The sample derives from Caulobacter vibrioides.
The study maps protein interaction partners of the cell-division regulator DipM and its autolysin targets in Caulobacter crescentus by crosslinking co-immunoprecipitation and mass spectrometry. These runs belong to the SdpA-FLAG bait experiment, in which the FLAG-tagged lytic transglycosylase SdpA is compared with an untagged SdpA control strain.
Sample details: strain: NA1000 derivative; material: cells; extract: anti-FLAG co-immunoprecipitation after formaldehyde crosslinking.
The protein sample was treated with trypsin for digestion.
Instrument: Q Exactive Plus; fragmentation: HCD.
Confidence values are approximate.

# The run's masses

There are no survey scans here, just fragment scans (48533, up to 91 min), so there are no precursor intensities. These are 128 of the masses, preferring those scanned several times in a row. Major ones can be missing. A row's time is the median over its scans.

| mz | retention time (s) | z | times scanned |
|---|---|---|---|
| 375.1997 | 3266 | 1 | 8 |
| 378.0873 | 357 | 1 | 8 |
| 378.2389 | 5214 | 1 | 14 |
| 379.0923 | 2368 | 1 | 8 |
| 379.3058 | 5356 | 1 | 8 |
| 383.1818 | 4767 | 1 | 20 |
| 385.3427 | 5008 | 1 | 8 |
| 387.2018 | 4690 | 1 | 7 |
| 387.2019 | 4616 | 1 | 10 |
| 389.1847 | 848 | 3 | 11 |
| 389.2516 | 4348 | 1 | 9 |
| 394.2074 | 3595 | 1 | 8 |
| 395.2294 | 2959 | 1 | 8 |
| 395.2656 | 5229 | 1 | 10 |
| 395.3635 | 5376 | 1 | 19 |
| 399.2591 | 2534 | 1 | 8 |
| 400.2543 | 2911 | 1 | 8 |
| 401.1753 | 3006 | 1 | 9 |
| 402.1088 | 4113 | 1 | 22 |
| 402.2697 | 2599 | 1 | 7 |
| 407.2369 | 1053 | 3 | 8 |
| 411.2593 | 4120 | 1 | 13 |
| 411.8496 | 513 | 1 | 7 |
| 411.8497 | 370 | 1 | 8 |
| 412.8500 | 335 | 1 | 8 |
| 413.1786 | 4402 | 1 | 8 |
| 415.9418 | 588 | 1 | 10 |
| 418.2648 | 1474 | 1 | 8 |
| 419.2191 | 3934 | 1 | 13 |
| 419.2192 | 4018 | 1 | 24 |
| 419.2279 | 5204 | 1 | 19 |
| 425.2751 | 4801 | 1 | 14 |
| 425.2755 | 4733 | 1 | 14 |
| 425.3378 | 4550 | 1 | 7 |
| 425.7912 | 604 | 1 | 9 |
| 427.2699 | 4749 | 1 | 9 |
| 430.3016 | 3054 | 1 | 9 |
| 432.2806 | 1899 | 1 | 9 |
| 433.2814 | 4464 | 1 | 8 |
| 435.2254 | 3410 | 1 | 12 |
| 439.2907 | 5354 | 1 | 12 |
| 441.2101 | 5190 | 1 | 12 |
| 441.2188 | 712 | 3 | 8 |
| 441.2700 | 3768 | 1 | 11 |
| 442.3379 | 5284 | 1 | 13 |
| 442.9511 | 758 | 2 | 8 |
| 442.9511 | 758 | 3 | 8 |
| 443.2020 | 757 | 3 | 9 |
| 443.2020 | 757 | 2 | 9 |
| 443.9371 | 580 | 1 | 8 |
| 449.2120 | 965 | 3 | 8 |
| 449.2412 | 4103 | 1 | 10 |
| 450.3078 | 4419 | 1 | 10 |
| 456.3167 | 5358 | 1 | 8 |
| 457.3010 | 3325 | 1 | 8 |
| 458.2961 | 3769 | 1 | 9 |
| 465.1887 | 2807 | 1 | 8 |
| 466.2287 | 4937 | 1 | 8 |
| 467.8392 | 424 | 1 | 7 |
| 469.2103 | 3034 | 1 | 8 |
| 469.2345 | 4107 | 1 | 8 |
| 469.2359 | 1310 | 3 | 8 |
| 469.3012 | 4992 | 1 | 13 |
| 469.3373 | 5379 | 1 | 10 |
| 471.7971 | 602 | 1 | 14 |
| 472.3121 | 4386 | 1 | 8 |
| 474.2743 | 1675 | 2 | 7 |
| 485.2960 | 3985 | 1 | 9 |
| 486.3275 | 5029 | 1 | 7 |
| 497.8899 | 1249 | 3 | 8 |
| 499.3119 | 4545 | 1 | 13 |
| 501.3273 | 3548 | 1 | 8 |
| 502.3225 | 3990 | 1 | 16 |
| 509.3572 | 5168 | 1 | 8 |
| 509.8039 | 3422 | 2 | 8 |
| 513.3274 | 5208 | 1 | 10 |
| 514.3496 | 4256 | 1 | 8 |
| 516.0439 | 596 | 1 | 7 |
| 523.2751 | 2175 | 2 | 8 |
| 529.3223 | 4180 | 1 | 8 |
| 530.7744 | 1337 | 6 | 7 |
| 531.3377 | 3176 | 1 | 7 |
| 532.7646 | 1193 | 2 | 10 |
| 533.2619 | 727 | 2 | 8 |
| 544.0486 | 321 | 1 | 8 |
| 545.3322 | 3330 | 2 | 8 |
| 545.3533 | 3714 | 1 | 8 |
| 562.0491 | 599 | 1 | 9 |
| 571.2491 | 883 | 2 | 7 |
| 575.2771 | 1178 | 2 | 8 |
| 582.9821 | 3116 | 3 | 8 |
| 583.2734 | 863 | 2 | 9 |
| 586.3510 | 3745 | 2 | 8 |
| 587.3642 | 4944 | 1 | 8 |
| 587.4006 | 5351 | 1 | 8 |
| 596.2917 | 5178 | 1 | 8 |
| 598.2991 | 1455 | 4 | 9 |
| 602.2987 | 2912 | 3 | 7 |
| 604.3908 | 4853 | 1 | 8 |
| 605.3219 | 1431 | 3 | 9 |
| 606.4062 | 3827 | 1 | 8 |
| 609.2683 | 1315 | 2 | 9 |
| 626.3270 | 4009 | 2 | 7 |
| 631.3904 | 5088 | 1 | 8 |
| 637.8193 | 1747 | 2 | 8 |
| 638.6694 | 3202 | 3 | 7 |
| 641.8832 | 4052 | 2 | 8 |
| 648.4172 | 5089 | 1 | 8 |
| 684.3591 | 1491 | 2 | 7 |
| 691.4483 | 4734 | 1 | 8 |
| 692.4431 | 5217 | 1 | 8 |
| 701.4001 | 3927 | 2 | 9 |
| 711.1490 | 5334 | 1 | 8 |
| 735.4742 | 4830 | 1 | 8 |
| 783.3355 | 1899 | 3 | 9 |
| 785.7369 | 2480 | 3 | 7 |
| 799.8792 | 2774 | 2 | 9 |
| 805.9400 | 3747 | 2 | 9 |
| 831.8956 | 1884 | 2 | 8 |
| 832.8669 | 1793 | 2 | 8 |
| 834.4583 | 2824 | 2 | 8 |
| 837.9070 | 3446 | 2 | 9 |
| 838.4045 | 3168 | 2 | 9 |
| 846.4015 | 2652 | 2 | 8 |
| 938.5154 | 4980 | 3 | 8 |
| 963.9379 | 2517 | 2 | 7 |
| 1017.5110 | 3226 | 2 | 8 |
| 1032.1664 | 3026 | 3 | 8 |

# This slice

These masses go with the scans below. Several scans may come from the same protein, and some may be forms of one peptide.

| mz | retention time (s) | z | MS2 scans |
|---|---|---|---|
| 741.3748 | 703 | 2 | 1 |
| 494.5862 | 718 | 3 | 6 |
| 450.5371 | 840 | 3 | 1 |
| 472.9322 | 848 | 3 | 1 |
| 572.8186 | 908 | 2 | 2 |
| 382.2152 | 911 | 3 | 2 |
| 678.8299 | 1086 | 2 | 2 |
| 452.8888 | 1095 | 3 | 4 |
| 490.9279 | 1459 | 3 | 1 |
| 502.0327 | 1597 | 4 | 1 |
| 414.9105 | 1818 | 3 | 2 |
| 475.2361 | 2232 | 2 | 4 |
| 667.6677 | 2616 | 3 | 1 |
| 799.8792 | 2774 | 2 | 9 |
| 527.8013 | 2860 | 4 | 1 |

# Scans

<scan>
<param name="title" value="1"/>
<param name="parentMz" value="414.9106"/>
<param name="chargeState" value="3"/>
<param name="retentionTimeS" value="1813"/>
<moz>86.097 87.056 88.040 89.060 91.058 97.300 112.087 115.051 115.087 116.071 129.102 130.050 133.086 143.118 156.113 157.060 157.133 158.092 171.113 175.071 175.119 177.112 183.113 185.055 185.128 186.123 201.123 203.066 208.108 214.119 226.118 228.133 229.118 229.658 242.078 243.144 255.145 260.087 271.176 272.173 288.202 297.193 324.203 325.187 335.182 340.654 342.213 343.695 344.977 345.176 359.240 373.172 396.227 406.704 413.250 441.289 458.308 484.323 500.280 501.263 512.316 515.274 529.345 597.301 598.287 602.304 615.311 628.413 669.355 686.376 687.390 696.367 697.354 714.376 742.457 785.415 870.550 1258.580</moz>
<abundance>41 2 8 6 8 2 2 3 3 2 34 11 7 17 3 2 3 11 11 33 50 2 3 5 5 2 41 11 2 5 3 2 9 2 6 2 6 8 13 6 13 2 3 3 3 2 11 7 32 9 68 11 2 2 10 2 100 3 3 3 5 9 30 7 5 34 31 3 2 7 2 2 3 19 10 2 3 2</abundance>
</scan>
Matches:
1. DSGIKNVAVALR [almost certain, 99%]
Protein: Ketol-acid reductoisomerase (NADP(+)) (ilvC, B8GXW2)
Ions assigned:
m/z 86.097: imm(L/I)
m/z 87.056: imm(N)
m/z 88.040: a1
m/z 112.087: imm(R-NH3)
m/z 143.118: int GI-CO
m/z 157.133: int AL-CO
m/z 158.092: y1-NH3
m/z 171.113: int GI
m/z 175.071: a2
m/z 175.119: y1
m/z 185.055: b2-H2O
m/z 185.128: int AL
m/z 186.123: int NV-CO
m/z 203.066: b2
m/z 214.119: int NV
m/z 229.658: y4++
m/z 242.078: b3-H2O
m/z 243.144: int KN
m/z 260.087: b3
m/z 271.176: y2-NH3
m/z 288.202: y2
m/z 342.213: y3-NH3
m/z 345.176: a4
m/z 359.240: y3
m/z 373.172: b4
m/z 413.250: int GIKN
m/z 458.308: y4
m/z 501.263: b5
m/z 512.316: y5-NH3
m/z 529.345: y5
m/z 597.301: b6-H2O
m/z 598.287: b6-NH3
m/z 615.311: b6
m/z 628.413: y6
m/z 696.367: b7-H2O
m/z 697.354: b7-NH3
m/z 714.376: b7
m/z 742.457: y7
m/z 785.415: b8
m/z 870.550: y8

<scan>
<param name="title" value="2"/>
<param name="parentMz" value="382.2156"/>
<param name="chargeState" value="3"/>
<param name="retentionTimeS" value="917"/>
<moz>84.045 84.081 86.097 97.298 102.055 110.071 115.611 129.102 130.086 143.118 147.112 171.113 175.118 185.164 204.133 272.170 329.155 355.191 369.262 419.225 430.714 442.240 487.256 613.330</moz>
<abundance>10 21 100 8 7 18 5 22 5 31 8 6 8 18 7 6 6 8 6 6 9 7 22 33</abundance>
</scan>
Matches:
1. RVLEDIQSGK [almost certain, 99%]
Protein: Ketol-acid reductoisomerase (NADP(+)) (ilvC, B8GXW2)
Ions assigned:
m/z 84.045: imm(E-H2O)
m/z 84.081: imm(K-NH3)
m/z 86.097: imm(L/I)
m/z 102.055: imm(E)
m/z 129.102: y1-H2O
m/z 130.086: y1-NH3
m/z 147.112: y1
m/z 204.133: y2
m/z 369.262: b3
m/z 419.225: y4
m/z 613.330: b5

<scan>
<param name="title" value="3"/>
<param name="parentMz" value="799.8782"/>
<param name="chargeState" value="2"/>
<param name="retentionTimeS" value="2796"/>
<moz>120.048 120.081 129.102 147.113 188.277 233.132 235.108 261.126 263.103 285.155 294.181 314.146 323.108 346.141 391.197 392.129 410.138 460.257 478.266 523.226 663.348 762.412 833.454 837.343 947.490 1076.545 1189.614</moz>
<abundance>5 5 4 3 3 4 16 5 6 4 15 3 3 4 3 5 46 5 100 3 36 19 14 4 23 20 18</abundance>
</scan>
Matches:
1. DFM[Oxidation]LENAVGQPSFK [almost certain, 99%]
Protein: Ketol-acid reductoisomerase (NADP(+)) (ilvC, B8GXW2)
Ions assigned:
m/z 120.081: imm(F)
m/z 129.102: y1-H2O
m/z 147.113: y1
m/z 233.132: int M[Oxidation]L-CO
m/z 235.108: a2
m/z 261.126: int M[Oxidation]L
m/z 263.103: b2
m/z 285.155: int NAV
m/z 294.181: y2
m/z 346.141: b3-CH4SO
m/z 392.129: b3-H2O
m/z 410.138: b3
m/z 460.257: y4-H2O
m/z 478.266: y4
m/z 523.226: b4
m/z 663.348: y6
m/z 762.412: y7
m/z 833.454: y8
m/z 837.343: b7
m/z 947.490: y9
m/z 1076.545: y10
m/z 1189.614: y11

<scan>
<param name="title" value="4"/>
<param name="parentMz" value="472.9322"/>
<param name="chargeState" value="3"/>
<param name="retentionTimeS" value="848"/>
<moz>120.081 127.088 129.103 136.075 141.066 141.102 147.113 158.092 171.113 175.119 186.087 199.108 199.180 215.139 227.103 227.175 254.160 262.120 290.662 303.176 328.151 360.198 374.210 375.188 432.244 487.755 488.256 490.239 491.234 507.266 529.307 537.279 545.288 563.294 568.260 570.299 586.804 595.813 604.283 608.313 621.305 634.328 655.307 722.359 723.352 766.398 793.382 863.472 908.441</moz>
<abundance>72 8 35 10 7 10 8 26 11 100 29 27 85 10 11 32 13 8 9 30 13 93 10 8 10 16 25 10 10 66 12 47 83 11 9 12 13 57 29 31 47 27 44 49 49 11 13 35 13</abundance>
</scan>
Matches:
1. IITPETKAEMKR [almost certain, 99%]
Protein: Ketol-acid reductoisomerase (NADP(+)) (ilvC, B8GXW2)
Ions assigned:
m/z 158.092: y1-NH3
m/z 175.119: y1
m/z 199.180: a2
m/z 227.175: b2
m/z 328.151: int TPE
m/z 432.244: y7++
m/z 487.755: y8-H2O++
m/z 488.256: y8-NH3++
m/z 545.288: y9++
m/z 563.294: y4
m/z 586.804: y10-H2O++
m/z 595.813: y10++
m/z 634.328: y5
m/z 863.472: y7
Likely co-fragmented peptide: APRPDANANFGQR, charge 3, m/z 471.90; its peaks: y2 303.176, y3 360.198, y4 507.266, b5 537.279, b6 608.313, b7 722.359

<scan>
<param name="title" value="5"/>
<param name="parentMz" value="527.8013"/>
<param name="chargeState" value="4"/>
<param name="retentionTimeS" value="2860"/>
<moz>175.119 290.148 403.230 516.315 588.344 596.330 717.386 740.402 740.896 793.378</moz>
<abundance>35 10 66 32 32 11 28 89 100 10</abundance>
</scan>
Matches:
1. IRPGLADDRITVGDIIIDR [highly likely, 90%]
Protein: Phosphate regulon transcriptional regulatory protein PhoB (phoB, A0A0H3C4Z4)
Ions assigned:
m/z 175.119: y1
m/z 290.148: y2
m/z 403.230: y3
m/z 516.315: y4
m/z 596.330: b11-NH3++
m/z 740.402: b14++

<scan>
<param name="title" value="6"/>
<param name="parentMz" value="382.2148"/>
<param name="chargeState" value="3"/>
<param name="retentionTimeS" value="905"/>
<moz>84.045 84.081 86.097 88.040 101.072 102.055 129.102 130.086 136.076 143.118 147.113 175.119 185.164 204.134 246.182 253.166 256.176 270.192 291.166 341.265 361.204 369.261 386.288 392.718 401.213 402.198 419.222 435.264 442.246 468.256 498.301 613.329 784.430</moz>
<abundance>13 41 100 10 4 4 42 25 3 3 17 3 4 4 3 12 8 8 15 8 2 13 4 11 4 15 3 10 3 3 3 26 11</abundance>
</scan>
The same precursor as scan 2 and at about the same time. Shared peaks include that scan's b3, b5, y1, y2 and y4.
Matches:
1. RVLEDIQSGK [almost certain, 99%]
Protein: Ketol-acid reductoisomerase (NADP(+)) (ilvC, B8GXW2)
Ions assigned:
m/z 84.045: imm(E-H2O)
m/z 84.081: imm(K-NH3)
m/z 86.097: imm(L/I)
m/z 88.040: imm(D)
m/z 101.072: imm(Q)
m/z 102.055: imm(E)
m/z 129.102: y1-H2O
m/z 130.086: y1-NH3
m/z 147.113: y1
m/z 204.134: y2
m/z 256.176: b2
m/z 291.166: y3
m/z 341.265: a3
m/z 369.261: b3
m/z 401.213: y4-H2O
m/z 402.198: y4-NH3
m/z 419.222: y4
m/z 498.301: b4
m/z 613.329: b5

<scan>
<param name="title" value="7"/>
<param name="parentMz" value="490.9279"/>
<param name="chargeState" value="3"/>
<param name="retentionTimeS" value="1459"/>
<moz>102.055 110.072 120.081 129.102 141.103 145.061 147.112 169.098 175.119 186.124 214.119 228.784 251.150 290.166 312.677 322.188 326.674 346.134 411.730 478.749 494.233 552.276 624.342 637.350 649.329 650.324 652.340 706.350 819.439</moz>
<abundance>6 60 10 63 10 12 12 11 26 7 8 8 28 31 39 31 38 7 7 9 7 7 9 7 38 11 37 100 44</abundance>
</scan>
Matches:
1. SGKEIHLGPTEFR [almost certain, 99%]
Protein: Phosphate regulon transcriptional regulatory protein PhoB (phoB, A0A0H3C4Z4)
Ions assigned:
m/z 102.055: imm(E)
m/z 110.072: imm(H)
m/z 120.081: imm(F)
m/z 145.061: b2
m/z 175.119: y1
m/z 186.124: int GK
m/z 251.150: int IH
m/z 322.188: y2
m/z 326.674: b6++
m/z 411.730: b8++
m/z 478.749: y8++
m/z 552.276: y4
m/z 624.342: a6
m/z 649.329: y5
m/z 652.340: b6
m/z 706.350: y6
m/z 819.439: y7

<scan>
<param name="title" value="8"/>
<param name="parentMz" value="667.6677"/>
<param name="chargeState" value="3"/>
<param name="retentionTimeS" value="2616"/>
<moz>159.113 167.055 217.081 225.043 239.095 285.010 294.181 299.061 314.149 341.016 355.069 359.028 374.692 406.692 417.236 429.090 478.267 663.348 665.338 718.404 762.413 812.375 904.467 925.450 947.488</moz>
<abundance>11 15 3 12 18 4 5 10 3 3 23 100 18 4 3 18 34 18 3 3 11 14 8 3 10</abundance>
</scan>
Relative to scan 3, the neutral mass is about 402.24 Da heavier. The peaks in common include that scan's y2, y4, y6, y7 and y9. Moved by the same mass: that scan's b2 to 665.338 (b5 here), b3 to 812.375 (b6 here), b4 to 925.450 (b7 here).
Matches:
1. FVRDFM[Oxidation]LENAVGQPSFK [almost certain, 99%]
Protein: Ketol-acid reductoisomerase (NADP(+)) (ilvC, B8GXW2)
Ions assigned:
m/z 294.181: y2
m/z 406.692: b6++
m/z 417.236: y8++
m/z 478.267: y4
m/z 663.348: y6
m/z 665.338: b5
m/z 762.413: y7
m/z 812.375: b6
m/z 925.450: b7
m/z 947.488: y9

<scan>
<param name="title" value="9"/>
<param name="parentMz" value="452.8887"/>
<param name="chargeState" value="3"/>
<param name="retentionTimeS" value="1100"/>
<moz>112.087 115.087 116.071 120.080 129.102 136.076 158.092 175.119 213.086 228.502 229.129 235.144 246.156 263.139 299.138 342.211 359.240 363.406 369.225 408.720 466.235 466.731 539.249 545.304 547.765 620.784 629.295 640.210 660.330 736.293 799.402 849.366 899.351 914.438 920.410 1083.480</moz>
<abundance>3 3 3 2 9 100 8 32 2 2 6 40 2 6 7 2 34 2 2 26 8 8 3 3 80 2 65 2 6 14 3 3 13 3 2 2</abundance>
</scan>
Matches:
1. VYYDRDADLAR [almost certain, 99%]
Protein: Ketol-acid reductoisomerase (NADP(+)) (ilvC, B8GXW2)
Ions assigned:
m/z 112.087: imm(R-NH3)
m/z 136.076: imm(Y)
m/z 158.092: y1-NH3
m/z 175.119: y1
m/z 229.129: y2-NH3
m/z 235.144: a2
m/z 246.156: y2
m/z 263.139: b2
m/z 342.211: y3-NH3
m/z 359.240: y3
m/z 408.720: y7++
m/z 466.235: y8++
m/z 539.249: y9-NH3++
m/z 545.304: y5
m/z 547.765: y9++
m/z 620.784: y10-NH3++
m/z 629.295: y10++
m/z 660.330: y6
m/z 799.402: y7-NH3
m/z 914.438: y8-NH3

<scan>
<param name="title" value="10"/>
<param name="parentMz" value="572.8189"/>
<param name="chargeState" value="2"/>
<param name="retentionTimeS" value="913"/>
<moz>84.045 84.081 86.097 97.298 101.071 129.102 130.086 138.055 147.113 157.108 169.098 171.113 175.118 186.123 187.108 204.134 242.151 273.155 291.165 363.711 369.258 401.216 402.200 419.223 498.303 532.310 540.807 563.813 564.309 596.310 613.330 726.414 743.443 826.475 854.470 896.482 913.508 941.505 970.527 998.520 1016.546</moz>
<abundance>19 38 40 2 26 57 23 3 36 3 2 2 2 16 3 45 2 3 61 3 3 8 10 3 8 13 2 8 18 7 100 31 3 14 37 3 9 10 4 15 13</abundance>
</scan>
Same neutral mass as scan 6, in a different charge state and at about the same time. Shared peaks include scan 6's b3, b4, b5, y1, y2, y3 and y4.
Matches:
1. RVLEDIQSGK [almost certain, 99%]
Protein: Ketol-acid reductoisomerase (NADP(+)) (ilvC, B8GXW2)
Ions assigned:
m/z 84.045: imm(E-H2O)
m/z 84.081: imm(K-NH3)
m/z 86.097: imm(L/I)
m/z 101.071: imm(Q)
m/z 129.102: y1-H2O
m/z 130.086: y1-NH3
m/z 147.113: y1
m/z 186.123: y2-H2O
m/z 187.108: y2-NH3
m/z 204.134: y2
m/z 242.151: int IQ
m/z 273.155: y3-H2O
m/z 291.165: y3
m/z 363.711: b6++
m/z 369.258: b3
m/z 401.216: y4-H2O
m/z 402.200: y4-NH3
m/z 419.223: y4
m/z 498.303: b4
m/z 532.310: y5
m/z 563.813: prec-H2O++
m/z 564.309: prec-NH3++
m/z 613.330: b5
m/z 726.414: b6
m/z 826.475: a7
m/z 854.470: b7
m/z 913.508: a8
m/z 941.505: b8
m/z 970.527: y9-H2O
m/z 998.520: b9

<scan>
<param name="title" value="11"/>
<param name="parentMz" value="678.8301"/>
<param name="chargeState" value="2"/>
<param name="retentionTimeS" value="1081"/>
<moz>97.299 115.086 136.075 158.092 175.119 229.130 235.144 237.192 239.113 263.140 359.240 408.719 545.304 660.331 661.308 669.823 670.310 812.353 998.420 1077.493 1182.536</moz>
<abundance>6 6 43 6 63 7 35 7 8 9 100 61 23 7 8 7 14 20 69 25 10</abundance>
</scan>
Same neutral mass as scan 9, in a different charge state and at about the same time. The peaks in common include scan 9's b2, y1, y3, y5, y6 and y7++.
Matches:
1. VYYDRDADLAR [almost certain, 99%]
Protein: Ketol-acid reductoisomerase (NADP(+)) (ilvC, B8GXW2)
Ions assigned:
m/z 136.075: imm(Y)
m/z 158.092: y1-NH3
m/z 175.119: y1
m/z 229.130: y2-NH3
m/z 235.144: a2
m/z 263.140: b2
m/z 359.240: y3
m/z 408.719: y7++
m/z 545.304: y5
m/z 660.331: y6
m/z 669.823: prec-H2O++
m/z 812.353: b6
m/z 998.420: b8
m/z 1077.493: y9-NH3
m/z 1182.536: b10

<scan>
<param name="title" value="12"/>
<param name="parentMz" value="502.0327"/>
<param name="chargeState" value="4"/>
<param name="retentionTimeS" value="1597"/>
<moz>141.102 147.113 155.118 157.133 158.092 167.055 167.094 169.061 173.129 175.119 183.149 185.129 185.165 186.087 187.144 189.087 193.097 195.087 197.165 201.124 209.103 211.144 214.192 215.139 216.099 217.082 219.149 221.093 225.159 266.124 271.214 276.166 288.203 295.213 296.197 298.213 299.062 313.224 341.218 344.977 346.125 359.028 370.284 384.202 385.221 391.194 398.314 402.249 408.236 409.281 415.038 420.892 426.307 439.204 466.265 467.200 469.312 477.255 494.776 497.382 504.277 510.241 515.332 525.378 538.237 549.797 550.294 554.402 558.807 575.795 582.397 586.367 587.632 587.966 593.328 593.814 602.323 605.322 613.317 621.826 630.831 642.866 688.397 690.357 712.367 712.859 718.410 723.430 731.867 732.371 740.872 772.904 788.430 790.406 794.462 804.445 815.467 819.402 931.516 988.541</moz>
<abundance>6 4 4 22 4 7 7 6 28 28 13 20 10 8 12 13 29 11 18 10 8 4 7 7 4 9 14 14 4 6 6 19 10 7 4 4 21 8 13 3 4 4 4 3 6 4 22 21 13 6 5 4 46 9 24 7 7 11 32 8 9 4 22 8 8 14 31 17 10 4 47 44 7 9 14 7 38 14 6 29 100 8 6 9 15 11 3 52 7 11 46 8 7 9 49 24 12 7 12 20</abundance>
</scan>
Matches:
1. KIAIVGYGSQGHAHALNLR [almost certain, 99%]
Protein: Ketol-acid reductoisomerase (NADP(+)) (ilvC, B8GXW2)
Ions assigned:
m/z 157.133: int IA-CO
m/z 158.092: y1-NH3
m/z 167.094: int GH-CO
m/z 175.119: y1
m/z 185.129: int IA
m/z 193.097: int GY-CO
m/z 195.087: int GH
m/z 209.103: int HA
m/z 214.192: a2
m/z 216.099: int SQ
m/z 221.093: int GY
m/z 225.159: b2-NH3
m/z 266.124: int GHA
m/z 288.203: y2
m/z 295.213: b3-H2O
m/z 296.197: b3-NH3
m/z 298.213: int IAI
m/z 313.224: b3
m/z 341.218: int LNL
m/z 385.221: y3-NH3
m/z 398.314: a4
m/z 402.249: y3
m/z 409.281: b4-NH3
m/z 420.892: y12+++
m/z 426.307: b4
m/z 466.265: y8++
m/z 494.776: y9++
m/z 497.382: a5
m/z 515.332: y4
m/z 525.378: b5
m/z 550.294: y10-NH3++
m/z 554.402: a6
m/z 558.807: y10++
m/z 582.397: b6
m/z 586.367: y5
m/z 593.814: y11-NH3++
m/z 602.323: y11++
m/z 621.826: y12-H2O++
m/z 630.831: y12++
m/z 712.367: y13++
m/z 723.430: y6
m/z 731.867: y14-H2O++
m/z 732.371: y14-NH3++
m/z 740.872: y14++
m/z 790.406: y15++
m/z 794.462: y7
m/z 931.516: y8
m/z 988.541: y9
Likely co-fragmented peptide: ANEWLDTR, charge 2, m/z 502.74; its peaks: b2 186.087, y2 276.166, y3 391.194, y4 504.277, y5 690.357, y6 819.402

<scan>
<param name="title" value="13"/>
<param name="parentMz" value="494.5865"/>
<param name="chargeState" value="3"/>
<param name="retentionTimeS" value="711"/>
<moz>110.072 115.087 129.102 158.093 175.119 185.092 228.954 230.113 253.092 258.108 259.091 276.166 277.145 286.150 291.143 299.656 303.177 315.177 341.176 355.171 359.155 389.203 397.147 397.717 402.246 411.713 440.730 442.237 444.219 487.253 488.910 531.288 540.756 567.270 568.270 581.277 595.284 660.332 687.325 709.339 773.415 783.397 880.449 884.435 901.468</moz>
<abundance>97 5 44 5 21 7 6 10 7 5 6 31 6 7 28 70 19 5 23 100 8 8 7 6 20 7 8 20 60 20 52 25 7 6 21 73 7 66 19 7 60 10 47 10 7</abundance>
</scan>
Matches:
1. RSAEHQIEEVGAR [almost certain, 99%]
Protein: Ketol-acid reductoisomerase (NADP(+)) (ilvC, B8GXW2)
Ions assigned:
m/z 110.072: imm(H)
m/z 158.093: b3++
m/z 175.119: y1
m/z 259.091: int EE
m/z 286.150: y3-NH3
m/z 291.143: b5++
m/z 303.177: y3
m/z 315.177: b3
m/z 355.171: b6++
m/z 402.246: y4
m/z 411.713: b7++
m/z 442.237: y8-H2O++
m/z 444.219: b4
m/z 488.910: prec-NH3+++
m/z 531.288: y5
m/z 540.756: b9++
m/z 581.277: b5
m/z 660.332: y6
m/z 709.339: b6
m/z 773.415: y7
m/z 901.468: y8
Likely co-fragmented peptide: KTQEIPSGHDPSKYETR, charge 4, m/z 494.00; its peaks: y2 276.166, b4 487.253, y4 568.270, y6 783.397, y7 880.449

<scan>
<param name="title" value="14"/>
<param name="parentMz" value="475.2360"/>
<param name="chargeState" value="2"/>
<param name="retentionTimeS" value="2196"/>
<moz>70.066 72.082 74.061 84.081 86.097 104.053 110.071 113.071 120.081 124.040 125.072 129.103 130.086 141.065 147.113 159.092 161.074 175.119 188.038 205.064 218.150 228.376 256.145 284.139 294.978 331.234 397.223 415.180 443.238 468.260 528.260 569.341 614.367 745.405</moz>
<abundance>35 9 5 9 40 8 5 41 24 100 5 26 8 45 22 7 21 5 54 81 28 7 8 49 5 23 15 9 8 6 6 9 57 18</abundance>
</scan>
Matches:
1. GM[Oxidation]MPWIAK [almost certain, 99%]
Protein: Ketol-acid reductoisomerase (NADP(+)) (ilvC, B8GXW2)
Ions assigned:
m/z 70.066: imm(P)
m/z 84.081: imm(K-NH3)
m/z 86.097: imm(L/I)
m/z 104.053: imm(M)
m/z 129.103: y1-H2O
m/z 130.086: y1-NH3
m/z 141.065: b2-CH4SO
m/z 147.113: y1
m/z 159.092: imm(W)
m/z 205.064: b2
m/z 218.150: y2
m/z 256.145: int PW-CO
m/z 284.139: int PW
m/z 331.234: y3
m/z 397.223: int PWI
m/z 415.180: int MPW
m/z 443.238: prec-CH4SO++
m/z 468.260: int PWIA
m/z 528.260: int MPWI
m/z 614.367: y5
m/z 745.405: y6

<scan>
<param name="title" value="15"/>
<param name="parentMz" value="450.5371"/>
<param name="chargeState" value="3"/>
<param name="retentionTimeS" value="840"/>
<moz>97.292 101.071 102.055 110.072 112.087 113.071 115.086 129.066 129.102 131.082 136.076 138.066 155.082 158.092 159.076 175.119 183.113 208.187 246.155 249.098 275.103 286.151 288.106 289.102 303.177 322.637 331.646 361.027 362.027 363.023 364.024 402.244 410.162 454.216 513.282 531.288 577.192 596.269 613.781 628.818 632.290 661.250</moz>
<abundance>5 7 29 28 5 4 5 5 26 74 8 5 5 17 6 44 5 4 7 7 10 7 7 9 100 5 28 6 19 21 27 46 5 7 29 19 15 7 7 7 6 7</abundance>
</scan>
Relative to scan 13, the neutral mass is about 132.15 Da lighter. The peaks in common include scan 13's y1, y3, y4 and y5. Shifted by that mass, divided by the ion's charge: that scan's b6 to 577.192 (b5 here), b6++ to 289.102 (b5++ here).
Matches:
1. SAEHQIEEVGAR with an aluminium ion in place of three protons (+23.958 Da); the site is not settled [highly likely, 90%]
Protein: Ketol-acid reductoisomerase (NADP(+)) (ilvC, B8GXW2)
Ions assigned:
m/z 101.071: imm(Q)
m/z 102.055: imm(E)
m/z 110.072: imm(H)
m/z 112.087: imm(R-NH3)
m/z 129.066: int GA
m/z 131.082: a2
m/z 158.092: y1-NH3
m/z 159.076: b2
m/z 175.119: y1
m/z 246.155: y2
m/z 286.151: y3-NH3
m/z 289.102: b5++
m/z 303.177: y3
m/z 402.244: y4
m/z 410.162: b7++
m/z 513.282: y5-H2O
m/z 531.288: y5
m/z 577.192: b5
m/z 596.269: y10++

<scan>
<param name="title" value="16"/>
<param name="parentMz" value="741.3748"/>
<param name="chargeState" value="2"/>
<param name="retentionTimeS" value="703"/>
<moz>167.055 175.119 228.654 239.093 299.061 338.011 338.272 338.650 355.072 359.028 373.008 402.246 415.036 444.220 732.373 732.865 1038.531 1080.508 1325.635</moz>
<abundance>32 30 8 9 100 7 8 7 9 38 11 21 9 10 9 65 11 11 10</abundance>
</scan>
Same neutral mass as scan 13, at another charge and at about the same time. Shared peaks include that scan's b4, y1 and y4.
Matches:
1. RSAEHQIEEVGAR [highly likely, 90%]
Protein: Ketol-acid reductoisomerase (NADP(+)) (ilvC, B8GXW2)
Ions assigned:
m/z 175.119: y1
m/z 402.246: y4
m/z 444.220: b4
m/z 732.373: prec-H2O++
m/z 732.865: prec-NH3++
m/z 1038.531: y9
m/z 1080.508: b9
m/z 1325.635: y12

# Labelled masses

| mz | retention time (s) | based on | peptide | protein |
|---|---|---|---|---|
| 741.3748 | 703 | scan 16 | RSAEHQIEEVGAR | ilvC |
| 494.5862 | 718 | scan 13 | RSAEHQIEEVGAR | ilvC |
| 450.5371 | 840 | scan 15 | SAEHQIEEVGAR with an aluminium ion in place of three protons (+23.958 Da) (unlocalised) | ilvC |
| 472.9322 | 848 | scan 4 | IITPETKAEMKR | ilvC |
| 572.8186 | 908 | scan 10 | RVLEDIQSGK | ilvC |
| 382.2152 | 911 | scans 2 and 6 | RVLEDIQSGK | ilvC |
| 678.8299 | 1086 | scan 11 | VYYDRDADLAR | ilvC |
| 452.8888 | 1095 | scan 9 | VYYDRDADLAR | ilvC |
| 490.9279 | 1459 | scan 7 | SGKEIHLGPTEFR | phoB |
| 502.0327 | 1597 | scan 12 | KIAIVGYGSQGHAHALNLR | ilvC |
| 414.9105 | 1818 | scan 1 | DSGIKNVAVALR | ilvC |
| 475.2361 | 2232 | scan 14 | GM[Oxidation]MPWIAK | ilvC |
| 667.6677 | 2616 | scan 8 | FVRDFM[Oxidation]LENAVGQPSFK | ilvC |
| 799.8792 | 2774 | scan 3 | DFM[Oxidation]LENAVGQPSFK | ilvC |
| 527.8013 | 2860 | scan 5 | IRPGLADDRITVGDIIIDR | phoB |

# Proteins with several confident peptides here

- Scans 1, 2, 3, 4, 6, 8, 9, 10, 11, 12, 13, 14, 15 and 16: 10 peptides of Ketol-acid reductoisomerase (NADP(+)) (ilvC, B8GXW2). These scans cover residues 3-13, 18-48, 266-303, 308-320 and 323-330 of its 339 residues.
- Scans 5 and 7: 2 peptides of Phosphate regulon transcriptional regulatory protein PhoB (phoB, A0A0H3C4Z4). These scans cover residues 123-141 and 149-161 of its 230 residues.